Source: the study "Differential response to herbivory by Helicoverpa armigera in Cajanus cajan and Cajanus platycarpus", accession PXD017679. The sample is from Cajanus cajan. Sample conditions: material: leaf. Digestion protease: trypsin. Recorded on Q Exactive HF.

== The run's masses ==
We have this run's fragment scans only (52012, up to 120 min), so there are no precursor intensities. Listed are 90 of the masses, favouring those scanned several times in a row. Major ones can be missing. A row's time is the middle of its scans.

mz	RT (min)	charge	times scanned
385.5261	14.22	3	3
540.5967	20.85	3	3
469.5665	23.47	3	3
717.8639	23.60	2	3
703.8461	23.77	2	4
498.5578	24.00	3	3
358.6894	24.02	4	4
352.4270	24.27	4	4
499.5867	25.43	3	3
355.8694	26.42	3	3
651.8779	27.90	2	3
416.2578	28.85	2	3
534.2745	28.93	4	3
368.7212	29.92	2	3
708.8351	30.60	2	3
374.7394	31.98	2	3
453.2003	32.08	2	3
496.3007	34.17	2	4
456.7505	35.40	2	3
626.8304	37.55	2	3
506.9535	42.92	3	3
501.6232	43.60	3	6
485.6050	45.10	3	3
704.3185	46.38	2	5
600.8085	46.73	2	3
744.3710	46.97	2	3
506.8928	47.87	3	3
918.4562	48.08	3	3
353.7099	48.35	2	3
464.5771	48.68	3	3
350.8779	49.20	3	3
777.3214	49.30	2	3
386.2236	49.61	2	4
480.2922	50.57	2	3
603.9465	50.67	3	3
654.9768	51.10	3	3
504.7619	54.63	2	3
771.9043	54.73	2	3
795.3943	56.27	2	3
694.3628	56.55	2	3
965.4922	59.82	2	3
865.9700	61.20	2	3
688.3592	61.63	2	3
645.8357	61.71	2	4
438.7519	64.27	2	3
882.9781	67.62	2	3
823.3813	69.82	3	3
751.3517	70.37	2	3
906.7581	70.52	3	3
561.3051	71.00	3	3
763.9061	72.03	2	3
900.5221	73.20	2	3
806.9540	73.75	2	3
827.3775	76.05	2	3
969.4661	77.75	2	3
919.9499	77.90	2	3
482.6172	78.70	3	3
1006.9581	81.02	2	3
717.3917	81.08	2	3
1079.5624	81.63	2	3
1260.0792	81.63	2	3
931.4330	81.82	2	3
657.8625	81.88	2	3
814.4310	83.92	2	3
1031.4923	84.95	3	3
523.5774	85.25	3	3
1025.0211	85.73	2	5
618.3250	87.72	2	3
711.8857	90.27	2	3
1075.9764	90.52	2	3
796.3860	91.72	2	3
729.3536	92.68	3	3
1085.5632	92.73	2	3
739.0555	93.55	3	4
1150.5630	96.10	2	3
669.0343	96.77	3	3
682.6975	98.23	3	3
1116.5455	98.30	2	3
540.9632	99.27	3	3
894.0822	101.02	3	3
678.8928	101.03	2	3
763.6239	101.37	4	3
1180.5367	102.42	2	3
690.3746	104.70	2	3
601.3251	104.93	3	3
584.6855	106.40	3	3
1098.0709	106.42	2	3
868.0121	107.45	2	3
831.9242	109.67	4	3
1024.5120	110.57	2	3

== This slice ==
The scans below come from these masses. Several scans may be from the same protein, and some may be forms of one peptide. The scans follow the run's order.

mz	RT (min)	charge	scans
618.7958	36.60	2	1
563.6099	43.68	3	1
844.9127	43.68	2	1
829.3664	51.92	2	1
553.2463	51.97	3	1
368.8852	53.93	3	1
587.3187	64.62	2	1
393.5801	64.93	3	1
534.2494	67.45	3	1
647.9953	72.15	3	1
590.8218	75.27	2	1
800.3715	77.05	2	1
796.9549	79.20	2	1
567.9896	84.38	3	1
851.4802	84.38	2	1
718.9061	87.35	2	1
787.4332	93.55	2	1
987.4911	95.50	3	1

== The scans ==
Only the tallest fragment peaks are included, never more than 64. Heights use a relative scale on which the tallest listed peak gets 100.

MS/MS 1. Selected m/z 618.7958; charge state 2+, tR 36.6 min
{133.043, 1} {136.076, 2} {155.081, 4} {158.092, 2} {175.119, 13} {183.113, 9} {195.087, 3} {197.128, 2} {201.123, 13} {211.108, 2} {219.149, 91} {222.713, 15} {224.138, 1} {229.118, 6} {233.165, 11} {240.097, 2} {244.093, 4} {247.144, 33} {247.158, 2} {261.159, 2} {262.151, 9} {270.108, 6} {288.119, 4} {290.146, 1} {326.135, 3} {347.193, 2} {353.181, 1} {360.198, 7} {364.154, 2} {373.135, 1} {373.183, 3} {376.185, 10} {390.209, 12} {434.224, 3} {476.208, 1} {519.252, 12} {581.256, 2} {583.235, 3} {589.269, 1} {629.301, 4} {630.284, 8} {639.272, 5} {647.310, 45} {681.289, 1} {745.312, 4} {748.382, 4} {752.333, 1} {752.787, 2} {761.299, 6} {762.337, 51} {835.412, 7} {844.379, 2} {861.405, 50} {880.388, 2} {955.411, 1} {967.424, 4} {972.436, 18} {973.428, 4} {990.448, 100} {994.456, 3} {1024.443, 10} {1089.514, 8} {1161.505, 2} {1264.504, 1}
Interpreted peaks:
  990.448 y8
  219.149 a2
  762.337 y6
  861.405 y7
  647.310 y5
  247.144 b2
  972.436 y8-H2O
  175.119 y1
  201.123 internal VE-CO
  519.252 y4
  390.209 y3
  376.185 b3
  262.151 y2
  630.284 y5-NH3
  1089.514 y9
  229.118 internal VE
  244.093 internal DQ
  973.428 y8-NH3
  745.312 y6-NH3
  629.301 y5-H2O
  373.183 y3-NH3
  158.092 y1-NH3
  211.108 internal VE-H2O
  844.379 y7-NH3
  373.135 internal DQE
Interpretation: FVEVDQEQSR
How sure: 0.99

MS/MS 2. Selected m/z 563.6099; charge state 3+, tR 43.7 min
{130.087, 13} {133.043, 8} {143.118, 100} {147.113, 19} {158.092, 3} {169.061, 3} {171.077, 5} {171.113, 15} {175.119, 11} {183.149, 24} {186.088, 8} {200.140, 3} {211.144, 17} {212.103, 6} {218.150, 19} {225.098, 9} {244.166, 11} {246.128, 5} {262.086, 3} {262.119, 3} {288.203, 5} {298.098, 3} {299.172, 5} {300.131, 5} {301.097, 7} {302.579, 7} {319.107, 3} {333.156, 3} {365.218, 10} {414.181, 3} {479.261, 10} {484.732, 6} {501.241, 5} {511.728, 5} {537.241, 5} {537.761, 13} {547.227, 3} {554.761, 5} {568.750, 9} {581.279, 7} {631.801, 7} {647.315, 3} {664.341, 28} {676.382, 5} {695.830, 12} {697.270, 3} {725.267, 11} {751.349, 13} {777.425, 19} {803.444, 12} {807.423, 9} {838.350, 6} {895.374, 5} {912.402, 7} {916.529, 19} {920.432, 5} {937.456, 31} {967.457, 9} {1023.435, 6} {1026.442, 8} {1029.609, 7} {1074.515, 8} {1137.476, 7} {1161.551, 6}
Interpreted peaks:
  143.118 a2
  937.456 y8
  664.341 y6
  147.113 y1
  218.150 y2
  777.425 y7
  171.113 b2
  751.349 y14-NH3(2+)
  537.761 y9(2+)
  130.087 y1-NH3
  695.830 y13(2+)
  479.261 y4
  365.218 y3
  225.098 internal SH
  1074.515 y9
  186.088 internal QG
  133.043 immonium C(cam)
  631.801 y11(2+)
  581.279 y10(2+)
  912.402 b9
  1161.551 y10
  299.172 b3
  920.432 y8-NH3
  300.131 internal GQN
  895.374 b9-NH3
  333.156 internal NFA
  158.092 internal QG-CO
  647.315 y6-NH3
  200.140 y2-H2O
  298.098 internal HC[Carbamidomethyl]
  262.119 internal NF
Interpretation: GIQGATSHC[Carbamidomethyl]LGQNFAK
How sure: 0.99

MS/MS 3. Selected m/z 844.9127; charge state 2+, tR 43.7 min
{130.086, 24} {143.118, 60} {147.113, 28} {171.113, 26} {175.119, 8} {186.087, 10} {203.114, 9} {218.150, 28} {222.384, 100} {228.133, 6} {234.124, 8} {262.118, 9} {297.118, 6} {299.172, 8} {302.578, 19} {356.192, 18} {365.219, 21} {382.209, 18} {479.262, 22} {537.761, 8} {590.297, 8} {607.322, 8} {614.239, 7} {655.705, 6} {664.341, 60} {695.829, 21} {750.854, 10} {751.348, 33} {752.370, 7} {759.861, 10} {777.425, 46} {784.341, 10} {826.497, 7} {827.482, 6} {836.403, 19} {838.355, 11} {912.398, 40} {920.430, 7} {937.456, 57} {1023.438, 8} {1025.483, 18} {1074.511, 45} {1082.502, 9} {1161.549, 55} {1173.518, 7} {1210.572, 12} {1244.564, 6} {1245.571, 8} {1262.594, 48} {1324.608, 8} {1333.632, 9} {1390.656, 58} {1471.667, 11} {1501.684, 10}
Same neutral mass as scan 2, at another charge and at about the same time. Recurring here: scan 2's y4, y6, y7, y8, y9, y9(2+), y10 and y13(2+).
Interpreted peaks:
  664.341 y6
  143.118 a2
  1390.656 y13
  937.456 y8
  1161.549 y10
  1262.594 y11
  777.425 y7
  1074.511 y9
  912.398 b9
  751.348 y14-NH3(2+)
  218.150 y2
  147.113 y1
  171.113 b2
  130.086 y1-NH3
  479.262 y4
  365.219 y3
  695.829 y13(2+)
  836.403 prec-NH3(2+)
  356.192 b4
  1025.483 b10
  1210.572 b12
  1471.667 b14
  759.861 y14(2+)
  186.087 internal QG
  750.854 y14-H2O(2+)
  1501.684 y14-NH3
  1333.632 y12
  1082.502 b11
  262.118 internal NF
  607.322 y5
  1245.571 y11-NH3
  299.172 b3
  590.297 y5-NH3
  234.124 internal NF-CO
  537.761 y9(2+)
  1324.608 b13
  920.430 y8-NH3
  752.370 b8
Interpretation: GIQGATSHC[Carbamidomethyl]LGQNFAK
How sure: 0.99

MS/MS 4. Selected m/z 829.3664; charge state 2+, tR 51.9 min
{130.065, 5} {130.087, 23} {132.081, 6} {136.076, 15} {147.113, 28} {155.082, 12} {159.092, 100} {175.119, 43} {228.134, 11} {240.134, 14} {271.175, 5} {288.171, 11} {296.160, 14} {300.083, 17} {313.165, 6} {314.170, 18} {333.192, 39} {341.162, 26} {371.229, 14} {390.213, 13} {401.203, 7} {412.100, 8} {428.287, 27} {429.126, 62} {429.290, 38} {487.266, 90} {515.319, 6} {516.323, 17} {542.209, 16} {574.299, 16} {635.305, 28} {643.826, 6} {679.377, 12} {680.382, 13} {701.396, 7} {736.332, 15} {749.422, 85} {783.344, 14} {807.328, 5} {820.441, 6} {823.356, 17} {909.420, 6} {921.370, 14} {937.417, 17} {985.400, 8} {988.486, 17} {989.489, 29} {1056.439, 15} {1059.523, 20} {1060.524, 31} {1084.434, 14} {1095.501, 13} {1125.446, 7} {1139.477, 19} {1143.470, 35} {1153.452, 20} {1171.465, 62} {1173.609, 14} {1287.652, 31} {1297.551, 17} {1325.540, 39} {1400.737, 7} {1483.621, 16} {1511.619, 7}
Interpreted peaks:
  159.092 immonium W
  487.266 y4
  1171.465 b10
  1325.540 b12
  333.192 y2
  1143.470 a10
  147.113 y1
  635.305 y10(2+)
  341.162 internal PGW
  130.087 y1-NH3
  1153.452 b10-H2O
  1297.551 a12
  574.299 y5
  1483.621 a13
  1056.439 a9
  736.332 y12(2+)
  136.076 immonium Y
  921.370 b8
  1084.434 b9
  390.213 y3
  1511.619 b13
  807.328 b7
Interpretation: ADSDFRDNYSPGWK
How sure: 0.99
Probable co-eluting peptide: EKINLAGHDEYIVR, 2+, precursor 828.94. Ions: y1 175.119, b3 371.229, y5 679.377, y8 988.486, y9 1059.523

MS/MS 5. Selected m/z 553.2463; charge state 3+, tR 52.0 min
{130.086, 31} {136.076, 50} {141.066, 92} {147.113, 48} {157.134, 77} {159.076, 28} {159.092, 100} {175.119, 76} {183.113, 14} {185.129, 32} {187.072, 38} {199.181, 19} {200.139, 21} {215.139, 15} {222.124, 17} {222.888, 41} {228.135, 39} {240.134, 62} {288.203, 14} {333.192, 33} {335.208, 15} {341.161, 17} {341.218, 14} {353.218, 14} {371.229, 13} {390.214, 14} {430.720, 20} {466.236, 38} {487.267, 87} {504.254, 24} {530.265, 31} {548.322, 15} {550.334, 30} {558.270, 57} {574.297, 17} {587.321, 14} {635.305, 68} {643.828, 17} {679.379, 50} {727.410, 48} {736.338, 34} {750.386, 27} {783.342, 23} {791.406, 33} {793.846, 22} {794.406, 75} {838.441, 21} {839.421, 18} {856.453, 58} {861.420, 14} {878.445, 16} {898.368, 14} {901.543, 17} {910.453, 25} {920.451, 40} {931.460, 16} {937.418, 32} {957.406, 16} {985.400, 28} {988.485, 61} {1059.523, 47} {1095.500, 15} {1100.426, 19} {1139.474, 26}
The same neutral mass as scan 4, in a different charge state and at about the same time. The peaks in common include that scan's y1, y2, y3, y4, y5, y10(2+) and y12(2+).
Interpreted peaks:
  159.092 immonium W
  487.267 y4
  635.305 y10(2+)
  136.076 immonium Y
  147.113 y1
  187.072 b2
  736.338 y12(2+)
  333.192 y2
  130.086 y1-NH3
  159.076 a2
  793.846 y13(2+)
  574.297 y5
  341.161 internal PGW
  390.214 y3
Interpretation: ADSDFRDNYSPGWK
How sure: 0.99
Probable co-eluting peptide: EKINLAGHDEYIVR, 3+, precursor 552.96. Ions: y1 175.119, b3 371.229, y4 550.334, y5 679.379, y6 794.406, y7 931.460, y8 988.485, y9 1059.523

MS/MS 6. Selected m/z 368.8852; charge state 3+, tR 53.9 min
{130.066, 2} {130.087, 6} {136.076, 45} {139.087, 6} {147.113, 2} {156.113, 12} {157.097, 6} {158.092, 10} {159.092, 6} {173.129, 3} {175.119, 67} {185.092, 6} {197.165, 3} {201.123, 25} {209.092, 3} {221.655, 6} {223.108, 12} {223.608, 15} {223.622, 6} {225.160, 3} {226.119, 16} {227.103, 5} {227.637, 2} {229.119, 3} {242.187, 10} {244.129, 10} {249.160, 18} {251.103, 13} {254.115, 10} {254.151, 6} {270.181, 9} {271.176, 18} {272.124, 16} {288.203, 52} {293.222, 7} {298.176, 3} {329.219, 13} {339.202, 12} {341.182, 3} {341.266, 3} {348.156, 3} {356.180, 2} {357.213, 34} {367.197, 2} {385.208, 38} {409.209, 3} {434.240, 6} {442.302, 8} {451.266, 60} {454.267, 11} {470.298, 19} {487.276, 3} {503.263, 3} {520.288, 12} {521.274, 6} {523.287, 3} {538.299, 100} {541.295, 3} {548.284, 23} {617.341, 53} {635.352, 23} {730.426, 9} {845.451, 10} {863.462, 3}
Interpreted peaks:
  538.299 y4
  175.119 y1
  451.266 y3
  617.341 y5-H2O
  288.203 y2
  136.076 immonium Y
  357.213 b3
  201.123 internal DL-CO
  635.352 y5
  470.298 b4
  271.176 y2-NH3
  251.103 internal SY
  329.219 a3
  223.108 internal SY-CO
  339.202 b3-H2O
  520.288 y4-H2O
  454.267 internal KDLP
  244.129 internal KD
  242.187 b2
  158.092 y1-NH3
  845.451 y7-H2O
  730.426 y6-H2O
  442.302 a4
  434.240 y3-NH3
  521.274 y4-NH3
  185.092 internal PS
  157.097 internal PS-CO
  225.160 b2-NH3
  298.176 internal LPS
  229.119 internal DL
  487.276 y8-H2O(2+)
  348.156 internal PSY
  863.462 y7
Interpretation: LKDLPSYIR
How sure: 0.99

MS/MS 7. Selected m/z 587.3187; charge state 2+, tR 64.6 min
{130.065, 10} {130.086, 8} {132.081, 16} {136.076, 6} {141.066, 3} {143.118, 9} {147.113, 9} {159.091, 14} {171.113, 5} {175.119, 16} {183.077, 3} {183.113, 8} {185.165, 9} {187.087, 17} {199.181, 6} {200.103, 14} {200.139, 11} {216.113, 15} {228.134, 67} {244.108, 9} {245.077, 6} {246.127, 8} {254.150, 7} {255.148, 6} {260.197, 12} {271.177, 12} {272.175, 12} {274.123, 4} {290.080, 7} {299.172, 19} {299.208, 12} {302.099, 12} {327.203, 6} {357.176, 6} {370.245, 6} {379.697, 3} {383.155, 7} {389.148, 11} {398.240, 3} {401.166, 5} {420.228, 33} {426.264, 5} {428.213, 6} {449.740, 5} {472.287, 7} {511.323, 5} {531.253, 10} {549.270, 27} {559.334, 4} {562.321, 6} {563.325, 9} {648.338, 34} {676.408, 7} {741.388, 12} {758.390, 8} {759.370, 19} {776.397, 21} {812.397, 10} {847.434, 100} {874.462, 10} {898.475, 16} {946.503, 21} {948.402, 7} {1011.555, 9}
Interpreted peaks:
  847.434 y7
  228.134 b3
  648.338 y5
  420.228 y3
  549.270 y4
  776.397 y6
  946.503 y8
  759.370 y6-NH3
  299.172 internal VAQ
  200.103 internal AQ
  260.197 y2
  299.208 a4
  389.148 internal VEC[Carbamidomethyl]
  200.139 a3
  147.113 y1
  143.118 internal GL-CO
  130.086 y1-NH3
  246.127 internal C[Carbamidomethyl]L-CO
  758.390 y6-H2O
  290.080 internal EC[Carbamidomethyl]
  370.245 a5
  428.213 internal AQVE
  327.203 b4
  357.176 internal QVE
  171.113 internal GL
  274.123 internal C[Carbamidomethyl]L
  379.697 y6-H2O(2+)
  398.240 b5
Interpretation: GGLVAQVEC[Carbamidomethyl]LK
How sure: 0.99

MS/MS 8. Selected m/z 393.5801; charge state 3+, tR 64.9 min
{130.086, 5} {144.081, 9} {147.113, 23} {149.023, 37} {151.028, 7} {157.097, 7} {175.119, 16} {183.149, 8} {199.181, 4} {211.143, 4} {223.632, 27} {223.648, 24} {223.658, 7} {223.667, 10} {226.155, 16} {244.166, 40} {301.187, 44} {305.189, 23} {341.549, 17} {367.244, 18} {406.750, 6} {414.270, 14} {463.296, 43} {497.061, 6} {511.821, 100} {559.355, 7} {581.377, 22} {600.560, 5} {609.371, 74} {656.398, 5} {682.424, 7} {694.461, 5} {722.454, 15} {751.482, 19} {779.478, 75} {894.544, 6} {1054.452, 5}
Interpreted peaks:
  511.821 y9(2+)
  609.371 internal PLRIE
  301.187 y3
  463.296 y8(2+)
  244.166 y2
  147.113 y1
  367.244 internal PLR
  341.549 y9(3+)
  226.155 a3
  722.454 internal PLRIEI
  414.270 y4
  157.097 b2
  406.750 y7(2+)
  656.398 y6
  130.086 y1-NH3
Interpretation: GVPLRIEIGPK
How sure: 0.99

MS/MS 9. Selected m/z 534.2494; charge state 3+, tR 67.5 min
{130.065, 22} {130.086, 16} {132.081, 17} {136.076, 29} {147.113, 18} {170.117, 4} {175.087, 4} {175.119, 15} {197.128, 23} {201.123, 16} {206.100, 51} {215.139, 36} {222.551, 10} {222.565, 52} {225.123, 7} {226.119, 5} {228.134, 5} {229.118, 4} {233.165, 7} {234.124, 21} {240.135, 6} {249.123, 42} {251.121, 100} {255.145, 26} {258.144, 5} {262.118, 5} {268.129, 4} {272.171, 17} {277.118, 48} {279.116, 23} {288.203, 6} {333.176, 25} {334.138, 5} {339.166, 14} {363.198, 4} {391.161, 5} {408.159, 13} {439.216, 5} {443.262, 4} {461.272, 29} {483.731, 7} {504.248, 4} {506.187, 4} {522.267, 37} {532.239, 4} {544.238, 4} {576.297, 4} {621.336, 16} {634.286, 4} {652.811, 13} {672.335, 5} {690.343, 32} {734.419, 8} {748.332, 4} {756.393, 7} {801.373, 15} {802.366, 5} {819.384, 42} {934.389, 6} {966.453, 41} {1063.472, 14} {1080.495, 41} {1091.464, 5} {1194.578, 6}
Interpreted peaks:
  251.121 a2
  277.118 internal FE
  249.123 internal FE-CO
  819.384 y7
  966.453 y8
  1080.495 y9
  690.343 y6
  461.272 y4
  333.176 y3
  279.116 b2
  234.124 internal NF-CO
  147.113 y1
  130.086 y1-NH3
  801.373 y7-H2O
  1063.472 y9-NH3
  408.159 b3
  652.811 y11-H2O(2+)
  483.731 y8(2+)
  228.134 internal IN
  391.161 internal NFE
  262.118 internal NF
  258.144 y2-H2O
  672.335 y6-H2O
  504.248 internal FEIN
  532.239 y9-NH3(2+)
  443.262 y4-H2O
  506.187 internal FEND
  576.297 y5
Interpretation: MFEINFENDKGEK
How sure: 0.99

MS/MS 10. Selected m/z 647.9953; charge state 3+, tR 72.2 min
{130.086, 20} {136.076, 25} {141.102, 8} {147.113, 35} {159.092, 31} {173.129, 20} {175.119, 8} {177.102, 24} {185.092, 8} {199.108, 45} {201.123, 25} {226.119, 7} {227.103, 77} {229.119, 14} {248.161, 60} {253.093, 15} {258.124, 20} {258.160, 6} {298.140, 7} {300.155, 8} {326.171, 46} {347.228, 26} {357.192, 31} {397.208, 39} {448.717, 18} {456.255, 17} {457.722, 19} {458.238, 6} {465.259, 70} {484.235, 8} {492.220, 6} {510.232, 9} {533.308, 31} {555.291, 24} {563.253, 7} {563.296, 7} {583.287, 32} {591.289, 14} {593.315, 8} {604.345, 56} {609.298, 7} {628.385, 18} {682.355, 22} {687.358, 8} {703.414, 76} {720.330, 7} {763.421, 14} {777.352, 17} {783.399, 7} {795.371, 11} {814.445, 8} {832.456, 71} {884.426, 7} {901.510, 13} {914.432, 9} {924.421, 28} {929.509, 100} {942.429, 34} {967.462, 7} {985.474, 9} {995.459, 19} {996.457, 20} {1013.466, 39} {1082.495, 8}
Interpreted peaks:
  929.509 y8
  227.103 internal PE
  703.414 y6
  832.456 y7
  465.259 y8(2+)
  248.161 y2
  604.345 y5
  326.171 internal PEV
  199.108 internal PE-CO
  1013.466 b9
  397.208 internal APEV
  147.113 y1
  942.429 b8
  583.287 internal PEVAW
  357.192 internal VAW
  533.308 y4
  159.092 immonium W
  924.421 b8-H2O
  347.228 y3
  201.123 internal VT
  682.355 internal PEVAWV
  130.086 y1-NH3
  258.124 internal AW
  996.457 b9-H2O M+1
  173.129 internal VT-CO
  995.459 b9-H2O
  456.255 y8-H2O(2+)
  777.352 b7-H2O
  253.093 internal DH
  229.119 internal VE
  591.289 b5-H2O
  795.371 b7
  985.474 a9
  510.232 b4
  914.432 a8
  814.445 y7-H2O
  300.155 internal EVA
  720.330 b6-H2O
  609.298 b5
  298.140 internal APE
  492.220 b4-H2O
  458.238 internal AWVT
Interpretation: EKDHVEGFAPEVAWVTK
How sure: 0.99

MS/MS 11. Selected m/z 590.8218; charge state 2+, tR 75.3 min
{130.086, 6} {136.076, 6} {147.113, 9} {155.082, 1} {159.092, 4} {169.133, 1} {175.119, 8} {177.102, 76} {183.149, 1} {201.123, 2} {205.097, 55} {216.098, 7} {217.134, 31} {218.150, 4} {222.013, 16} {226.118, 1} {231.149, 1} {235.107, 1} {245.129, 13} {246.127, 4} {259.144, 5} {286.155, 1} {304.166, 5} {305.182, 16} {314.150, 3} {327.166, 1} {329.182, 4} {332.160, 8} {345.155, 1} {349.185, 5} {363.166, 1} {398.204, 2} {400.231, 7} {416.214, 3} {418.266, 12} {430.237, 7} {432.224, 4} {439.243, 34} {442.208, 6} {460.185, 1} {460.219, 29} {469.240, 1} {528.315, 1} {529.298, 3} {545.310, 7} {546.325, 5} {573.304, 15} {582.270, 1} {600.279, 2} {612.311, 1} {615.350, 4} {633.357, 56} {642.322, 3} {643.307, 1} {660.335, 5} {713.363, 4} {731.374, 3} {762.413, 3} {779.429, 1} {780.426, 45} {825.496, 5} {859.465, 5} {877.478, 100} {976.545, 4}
Interpreted peaks:
  877.478 y8
  177.102 a2
  633.357 y6
  205.097 b2
  780.426 y7
  439.243 y8(2+)
  217.134 internal PF-CO
  460.219 internal PFSQ
  305.182 y3
  573.304 internal PFSQI
  245.129 internal PF
  418.266 y4
  147.113 y1
  332.160 internal PFS
  216.098 internal SQ
  430.237 y8-H2O(2+)
  130.086 y1-NH3
  546.325 y5
  304.166 b3
  859.465 y8-H2O
  660.335 internal PFSQIS
  218.150 y2
  329.182 internal SQI
  976.545 y9
  615.350 y6-H2O
  529.298 y5-NH3
  314.150 internal PFS-H2O
  762.413 y7-H2O
  416.214 internal SQIS
  201.123 y2-NH3
  235.107 internal FS
  363.166 internal FSQ
  528.315 y5-H2O
  345.155 internal FSQ-H2O
  286.155 b3-H2O
Interpretation: GFVPFSQISAK
How sure: 0.99

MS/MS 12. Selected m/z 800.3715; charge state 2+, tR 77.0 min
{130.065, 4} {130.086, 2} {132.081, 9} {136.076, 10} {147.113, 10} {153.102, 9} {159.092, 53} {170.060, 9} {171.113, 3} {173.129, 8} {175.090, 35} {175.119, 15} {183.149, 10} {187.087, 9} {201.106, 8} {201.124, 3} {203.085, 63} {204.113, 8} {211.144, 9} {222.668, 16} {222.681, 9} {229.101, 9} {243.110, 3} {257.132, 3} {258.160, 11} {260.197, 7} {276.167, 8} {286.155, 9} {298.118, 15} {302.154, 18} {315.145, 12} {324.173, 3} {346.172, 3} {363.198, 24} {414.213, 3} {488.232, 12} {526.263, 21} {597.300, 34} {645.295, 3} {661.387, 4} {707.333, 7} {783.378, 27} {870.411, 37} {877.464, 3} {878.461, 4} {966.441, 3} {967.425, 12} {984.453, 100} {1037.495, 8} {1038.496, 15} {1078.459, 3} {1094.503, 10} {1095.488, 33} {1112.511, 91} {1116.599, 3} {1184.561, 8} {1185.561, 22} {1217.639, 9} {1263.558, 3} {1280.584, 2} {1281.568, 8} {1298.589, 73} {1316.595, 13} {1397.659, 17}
Interpreted peaks:
  984.453 y8
  1112.511 y9
  1298.589 y10
  203.085 b2
  159.092 immonium W
  870.411 y7
  175.090 a2
  597.300 y5
  1095.488 y9-NH3
  783.378 y6
  363.198 y3
  526.263 y4
  302.154 b3
  1397.659 y11
  175.119 y1
  488.232 b4
  315.145 internal WQ
  967.425 y8-NH3
  258.160 internal VW-CO
  136.076 immonium Y
  1094.503 y9-H2O
  286.155 internal VW
  1281.568 y10-NH3
  276.167 y2
  346.172 y3-NH3
  414.213 internal VWQ
  243.110 internal QN
  966.441 y8-H2O
  1280.584 y10-H2O
Interpretation: AMVWQNSWAYSTR
How sure: 0.99

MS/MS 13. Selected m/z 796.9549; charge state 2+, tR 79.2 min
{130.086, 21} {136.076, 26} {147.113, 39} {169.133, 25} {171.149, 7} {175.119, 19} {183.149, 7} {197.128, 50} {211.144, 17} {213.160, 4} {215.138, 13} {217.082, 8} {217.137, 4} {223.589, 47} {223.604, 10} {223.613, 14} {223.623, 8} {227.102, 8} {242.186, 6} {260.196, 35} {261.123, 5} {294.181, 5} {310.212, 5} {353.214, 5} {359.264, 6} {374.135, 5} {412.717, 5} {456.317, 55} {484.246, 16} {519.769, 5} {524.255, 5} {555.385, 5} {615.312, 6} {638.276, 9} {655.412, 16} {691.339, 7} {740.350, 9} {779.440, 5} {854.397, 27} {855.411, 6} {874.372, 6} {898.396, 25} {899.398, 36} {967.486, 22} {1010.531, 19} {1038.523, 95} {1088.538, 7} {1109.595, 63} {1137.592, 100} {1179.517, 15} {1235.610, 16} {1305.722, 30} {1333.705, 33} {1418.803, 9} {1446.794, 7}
Interpreted peaks:
  1137.592 b9
  1038.523 b8
  1109.595 a9
  456.317 y4
  197.128 internal VP
  147.113 y1
  260.196 y2
  1333.705 b11
  1305.722 a11
  854.397 b6
  136.076 immonium Y
  169.133 internal VP-CO
  967.486 b7
  130.086 y1-NH3
  1010.531 a8
  484.246 b7(2+)
  1418.803 a12
  691.339 b5
  1446.794 b12
  242.186 y2-H2O
  359.264 y3
  519.769 b8(2+)
  310.212 internal PVI
  555.385 y5
  213.160 internal VI
Interpretation: RIYEEYLAVPVIK
How sure: 0.99

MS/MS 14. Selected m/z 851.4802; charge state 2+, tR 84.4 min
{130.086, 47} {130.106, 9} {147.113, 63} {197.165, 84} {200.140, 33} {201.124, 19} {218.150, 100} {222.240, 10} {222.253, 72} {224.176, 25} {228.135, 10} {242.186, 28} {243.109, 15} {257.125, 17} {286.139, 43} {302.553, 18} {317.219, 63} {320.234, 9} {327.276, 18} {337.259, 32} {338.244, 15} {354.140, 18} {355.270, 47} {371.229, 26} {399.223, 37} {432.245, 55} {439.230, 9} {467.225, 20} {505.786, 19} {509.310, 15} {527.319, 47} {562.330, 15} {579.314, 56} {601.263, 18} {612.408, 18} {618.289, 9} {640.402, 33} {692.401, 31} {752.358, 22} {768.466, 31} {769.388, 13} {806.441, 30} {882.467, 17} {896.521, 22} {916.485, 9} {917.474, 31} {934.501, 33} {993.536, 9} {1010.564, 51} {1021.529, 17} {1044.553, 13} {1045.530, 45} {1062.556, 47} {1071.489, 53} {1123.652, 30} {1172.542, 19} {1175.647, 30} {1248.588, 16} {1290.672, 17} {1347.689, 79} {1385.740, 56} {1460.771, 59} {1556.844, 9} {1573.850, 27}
Interpreted peaks:
  218.150 y2
  1347.689 y12
  317.219 y3
  147.113 y1
  1460.771 y13
  579.314 y5
  1385.740 b12
  432.245 y4
  1010.564 b9
  355.270 b3
  130.086 y1-NH3
  527.319 b5
  1062.556 y9
  1045.530 y9-NH3
  286.139 internal LGD
  399.223 internal LLGD
  934.501 y8
  640.402 b6
  200.140 y2-H2O
  337.259 b3-H2O
  768.466 b7
  692.401 y6
  917.474 y8-NH3
  1175.647 y10
  806.441 y7
  1123.652 b10
  242.186 b2
  1573.850 y14
  224.176 b2-H2O
  896.521 b8
  201.124 y2-NH3
  505.786 b9(2+)
  327.276 a3
  612.408 a6
  257.125 internal QQ
  1290.672 y11
  338.244 b3-NH3
  562.330 b10(2+)
  509.310 b5-H2O
  243.109 internal QN
  1044.553 y9-H2O
  228.135 internal NL
  993.536 b9-NH3
  1556.844 y14-NH3
  916.485 y8-H2O
Interpretation: KLLGDIQQNLFDVAK
How sure: 0.99

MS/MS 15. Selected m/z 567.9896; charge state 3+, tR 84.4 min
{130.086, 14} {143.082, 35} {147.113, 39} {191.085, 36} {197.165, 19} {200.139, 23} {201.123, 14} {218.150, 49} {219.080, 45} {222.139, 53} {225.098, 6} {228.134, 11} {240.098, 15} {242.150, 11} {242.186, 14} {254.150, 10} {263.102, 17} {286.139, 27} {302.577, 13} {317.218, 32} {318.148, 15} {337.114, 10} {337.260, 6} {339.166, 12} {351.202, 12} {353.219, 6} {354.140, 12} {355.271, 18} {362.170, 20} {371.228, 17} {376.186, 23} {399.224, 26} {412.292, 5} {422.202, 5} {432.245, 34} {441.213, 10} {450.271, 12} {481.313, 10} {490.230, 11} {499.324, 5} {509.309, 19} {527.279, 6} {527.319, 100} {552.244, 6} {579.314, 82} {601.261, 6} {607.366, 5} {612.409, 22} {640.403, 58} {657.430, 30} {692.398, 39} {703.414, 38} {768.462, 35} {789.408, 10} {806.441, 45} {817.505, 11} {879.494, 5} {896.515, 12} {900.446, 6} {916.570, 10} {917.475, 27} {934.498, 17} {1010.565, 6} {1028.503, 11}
Same neutral mass as scan 14, at another charge and at about the same time. The peaks in common include that scan's y1, y2, y3, y4, y5, y6, y7 and y8.
Interpreted peaks:
  527.319 b5
  579.314 y5
  640.403 b6
  218.150 y2
  806.441 y7
  692.398 y6
  147.113 y1
  768.462 b7
  432.245 y4
  317.218 y3
  286.139 internal LGD
  917.475 y8-NH3
  399.224 internal LLGD
  200.139 y2-H2O
  376.186 internal LFD
  612.409 a6
  362.170 internal FDV
  509.309 b5-H2O
  355.271 b3
  934.498 y8
  263.102 internal FD
  130.086 y1-NH3
  201.123 y2-NH3
  242.186 b2
  896.515 b8
  228.134 internal NL
  242.150 internal IQ
  490.230 internal NLFD
  789.408 y7-NH3
  337.260 b3-H2O
  1010.565 b9
  879.494 b8-NH3
  499.324 a5
  412.292 b4
Interpretation: KLLGDIQQNLFDVAK
How sure: 0.99

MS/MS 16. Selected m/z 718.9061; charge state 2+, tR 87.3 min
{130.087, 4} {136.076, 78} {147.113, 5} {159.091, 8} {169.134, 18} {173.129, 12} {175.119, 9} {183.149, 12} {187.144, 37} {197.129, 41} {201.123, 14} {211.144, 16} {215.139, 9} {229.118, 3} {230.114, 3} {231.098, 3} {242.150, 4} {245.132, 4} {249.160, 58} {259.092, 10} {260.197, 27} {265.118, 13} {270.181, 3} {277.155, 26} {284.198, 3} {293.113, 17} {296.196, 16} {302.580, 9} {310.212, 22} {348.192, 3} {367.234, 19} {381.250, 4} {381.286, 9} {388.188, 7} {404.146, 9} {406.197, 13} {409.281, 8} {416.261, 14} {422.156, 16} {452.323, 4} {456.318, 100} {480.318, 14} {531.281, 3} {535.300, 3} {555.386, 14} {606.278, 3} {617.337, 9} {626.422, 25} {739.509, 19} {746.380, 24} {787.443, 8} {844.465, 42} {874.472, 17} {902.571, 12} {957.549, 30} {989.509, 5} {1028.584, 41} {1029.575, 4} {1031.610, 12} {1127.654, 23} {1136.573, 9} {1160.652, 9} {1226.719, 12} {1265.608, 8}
Compared with scan 13, the neutral mass is about 156.10 Da lighter. The peaks in common include scan 13's y1, y2, y4 and y5.
Interpreted peaks:
  456.318 y4
  136.076 immonium Y
  249.160 a2
  260.197 y2
  277.155 b2
  626.422 y6
  310.212 internal PVI
  367.234 internal AVPV
  739.509 y7
  296.196 internal VPV
  422.156 internal YEE
  555.386 y5
  406.197 b3
  1031.610 y9
  902.571 y8
  1160.652 y10
  404.146 internal YEE-H2O
  409.281 internal VPVI
  388.188 b3-H2O
  147.113 y1
  130.087 y1-NH3
  381.250 internal LAVP
  284.198 internal LAV
  348.192 internal YLA
Interpretation: IYEEYLAVPVIK
How sure: 0.99

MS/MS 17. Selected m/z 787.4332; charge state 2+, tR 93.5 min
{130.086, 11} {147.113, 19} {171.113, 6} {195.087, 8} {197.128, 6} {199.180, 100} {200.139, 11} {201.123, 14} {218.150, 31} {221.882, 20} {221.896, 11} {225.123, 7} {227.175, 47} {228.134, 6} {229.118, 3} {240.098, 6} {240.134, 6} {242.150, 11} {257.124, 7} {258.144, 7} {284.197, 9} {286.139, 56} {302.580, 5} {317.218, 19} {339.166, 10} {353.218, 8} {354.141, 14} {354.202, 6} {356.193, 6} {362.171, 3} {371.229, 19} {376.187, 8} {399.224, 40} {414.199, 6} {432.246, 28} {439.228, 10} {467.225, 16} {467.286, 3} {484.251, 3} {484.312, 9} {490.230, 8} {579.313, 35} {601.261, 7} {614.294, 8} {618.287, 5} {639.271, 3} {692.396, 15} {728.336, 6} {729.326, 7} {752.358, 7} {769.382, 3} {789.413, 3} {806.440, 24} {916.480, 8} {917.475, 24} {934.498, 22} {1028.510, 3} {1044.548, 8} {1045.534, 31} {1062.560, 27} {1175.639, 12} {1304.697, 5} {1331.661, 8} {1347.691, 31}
Relative to scan 14, the neutral mass is about 128.09 Da lighter. The peaks in common include scan 14's y4, y5, y6, y7, y8, y9, y10 and y12. Shifted by that mass: that scan's b3 to 227.175 (b2 here), b5 to 399.224 (b4 here).
Interpreted peaks:
  199.180 a2
  286.139 internal LGD
  227.175 b2
  399.224 b4
  579.313 y5
  218.150 y2
  1347.691 y12
  1045.534 y9-NH3
  432.246 y4
  1062.560 y9
  917.475 y8-NH3
  806.440 y7
  934.498 y8
  147.113 y1
  371.229 a4
  317.218 y3
  692.396 y6
  201.123 y2-NH3
  1175.639 y10
  130.086 y1-NH3
  242.150 internal IQ
  200.139 y2-H2O
  284.197 b3
  1044.548 y9-H2O
  490.230 internal NLFD
  376.187 internal LFD
  257.124 internal QQ
  356.193 internal QNL
  414.199 internal GDIQ
  228.134 internal NL
  171.113 internal LG
  229.118 internal DI
  484.251 internal IQQN
  789.413 y7-NH3
  362.171 internal FDV
Interpretation: LLGDIQQNLFDVAK
How sure: 0.99

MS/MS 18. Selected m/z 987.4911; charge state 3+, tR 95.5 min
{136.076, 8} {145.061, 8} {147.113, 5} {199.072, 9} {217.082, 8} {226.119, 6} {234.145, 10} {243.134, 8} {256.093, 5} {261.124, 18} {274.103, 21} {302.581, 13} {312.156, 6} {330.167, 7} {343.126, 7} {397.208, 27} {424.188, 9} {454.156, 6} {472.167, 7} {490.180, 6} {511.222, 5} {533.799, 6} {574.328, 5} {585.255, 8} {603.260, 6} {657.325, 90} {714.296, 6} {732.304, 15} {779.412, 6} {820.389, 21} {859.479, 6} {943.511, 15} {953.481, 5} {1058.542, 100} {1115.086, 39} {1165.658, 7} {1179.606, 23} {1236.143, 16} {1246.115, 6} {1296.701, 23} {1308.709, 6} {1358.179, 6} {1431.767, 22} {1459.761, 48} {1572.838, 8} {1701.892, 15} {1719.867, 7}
Interpreted peaks:
  1058.542 y18(2+)
  657.325 y5
  1115.086 y19(2+)
  397.208 y3
  1179.606 y20(2+)
  274.103 b3
  820.389 y6
  261.124 internal YP
  1236.143 y21(2+)
  732.304 b7
  234.145 y2
  424.188 internal YPY
  199.072 internal ES-H2O
  217.082 internal ES
  145.061 b2
  585.255 b6-H2O
  136.076 immonium Y
  243.134 internal EL
  330.167 internal SEL
  472.167 b5-H2O
  343.126 b4-H2O
  714.296 b7-H2O
  312.156 internal SEL-H2O
  490.180 b5
  603.260 b6
  511.222 internal PYYS
  953.481 y16(2+)
  256.093 b3-H2O
  147.113 y1
Interpretation: SGESELEIPIAIRPTSETVMYPYYSK
How sure: 0.90

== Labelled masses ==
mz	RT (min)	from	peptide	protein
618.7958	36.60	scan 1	FVEVDQEQSR	S1 motif domain-containing protein (A0A151R1B9)
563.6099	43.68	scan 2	GIQGATSHC[Carbamidomethyl]LGQNFAK	proline--tRNA ligase (A0A151TXF6)
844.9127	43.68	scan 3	GIQGATSHC[Carbamidomethyl]LGQNFAK	proline--tRNA ligase (A0A151TXF6)
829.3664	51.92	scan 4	ADSDFRDNYSPGWK	proline--tRNA ligase (A0A151TXF6)
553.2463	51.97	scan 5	ADSDFRDNYSPGWK	proline--tRNA ligase (A0A151TXF6)
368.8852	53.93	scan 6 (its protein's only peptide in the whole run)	LKDLPSYIR	Glycosyltransferase (A0A151T0I2) (rests on one peptide)
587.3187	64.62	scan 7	GGLVAQVEC[Carbamidomethyl]LK	S1 motif domain-containing protein (A0A151R1B9)
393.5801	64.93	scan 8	GVPLRIEIGPK	proline--tRNA ligase (A0A151TXF6)
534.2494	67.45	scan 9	MFEINFENDKGEK	proline--tRNA ligase (A0A151TXF6)
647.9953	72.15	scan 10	EKDHVEGFAPEVAWVTK	proline--tRNA ligase (A0A151TXF6)
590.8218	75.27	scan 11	GFVPFSQISAK	S1 motif domain-containing protein (A0A151R1B9)
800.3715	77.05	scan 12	AMVWQNSWAYSTR	proline--tRNA ligase (A0A151TXF6)
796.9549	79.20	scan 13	RIYEEYLAVPVIK	proline--tRNA ligase (A0A151TXF6)
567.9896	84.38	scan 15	KLLGDIQQNLFDVAK	proline--tRNA ligase (A0A151TXF6)
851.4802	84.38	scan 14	KLLGDIQQNLFDVAK	proline--tRNA ligase (A0A151TXF6)
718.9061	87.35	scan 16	IYEEYLAVPVIK	proline--tRNA ligase (A0A151TXF6)
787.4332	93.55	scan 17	LLGDIQQNLFDVAK	proline--tRNA ligase (A0A151TXF6)
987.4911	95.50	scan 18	SGESELEIPIAIRPTSETVMYPYYSK	proline--tRNA ligase (A0A151TXF6)

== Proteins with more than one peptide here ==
- Scans 1, 7 and 11: 3 peptides of S1 motif domain-containing protein (KK1_042573, A0A151R1B9). These scans cover residues 96-117 and 132-141 of its 313 residues.
- Scans 2, 3, 4, 5, 8, 9, 10, 12, 13, 14, 15, 16, 17 and 18: 11 peptides of proline--tRNA ligase (KK1_010991, A0A151TXF6). These scans cover residues 116-158, 221-233, 261-302, 361-374, 382-392 and 423-437 of its 523 residues.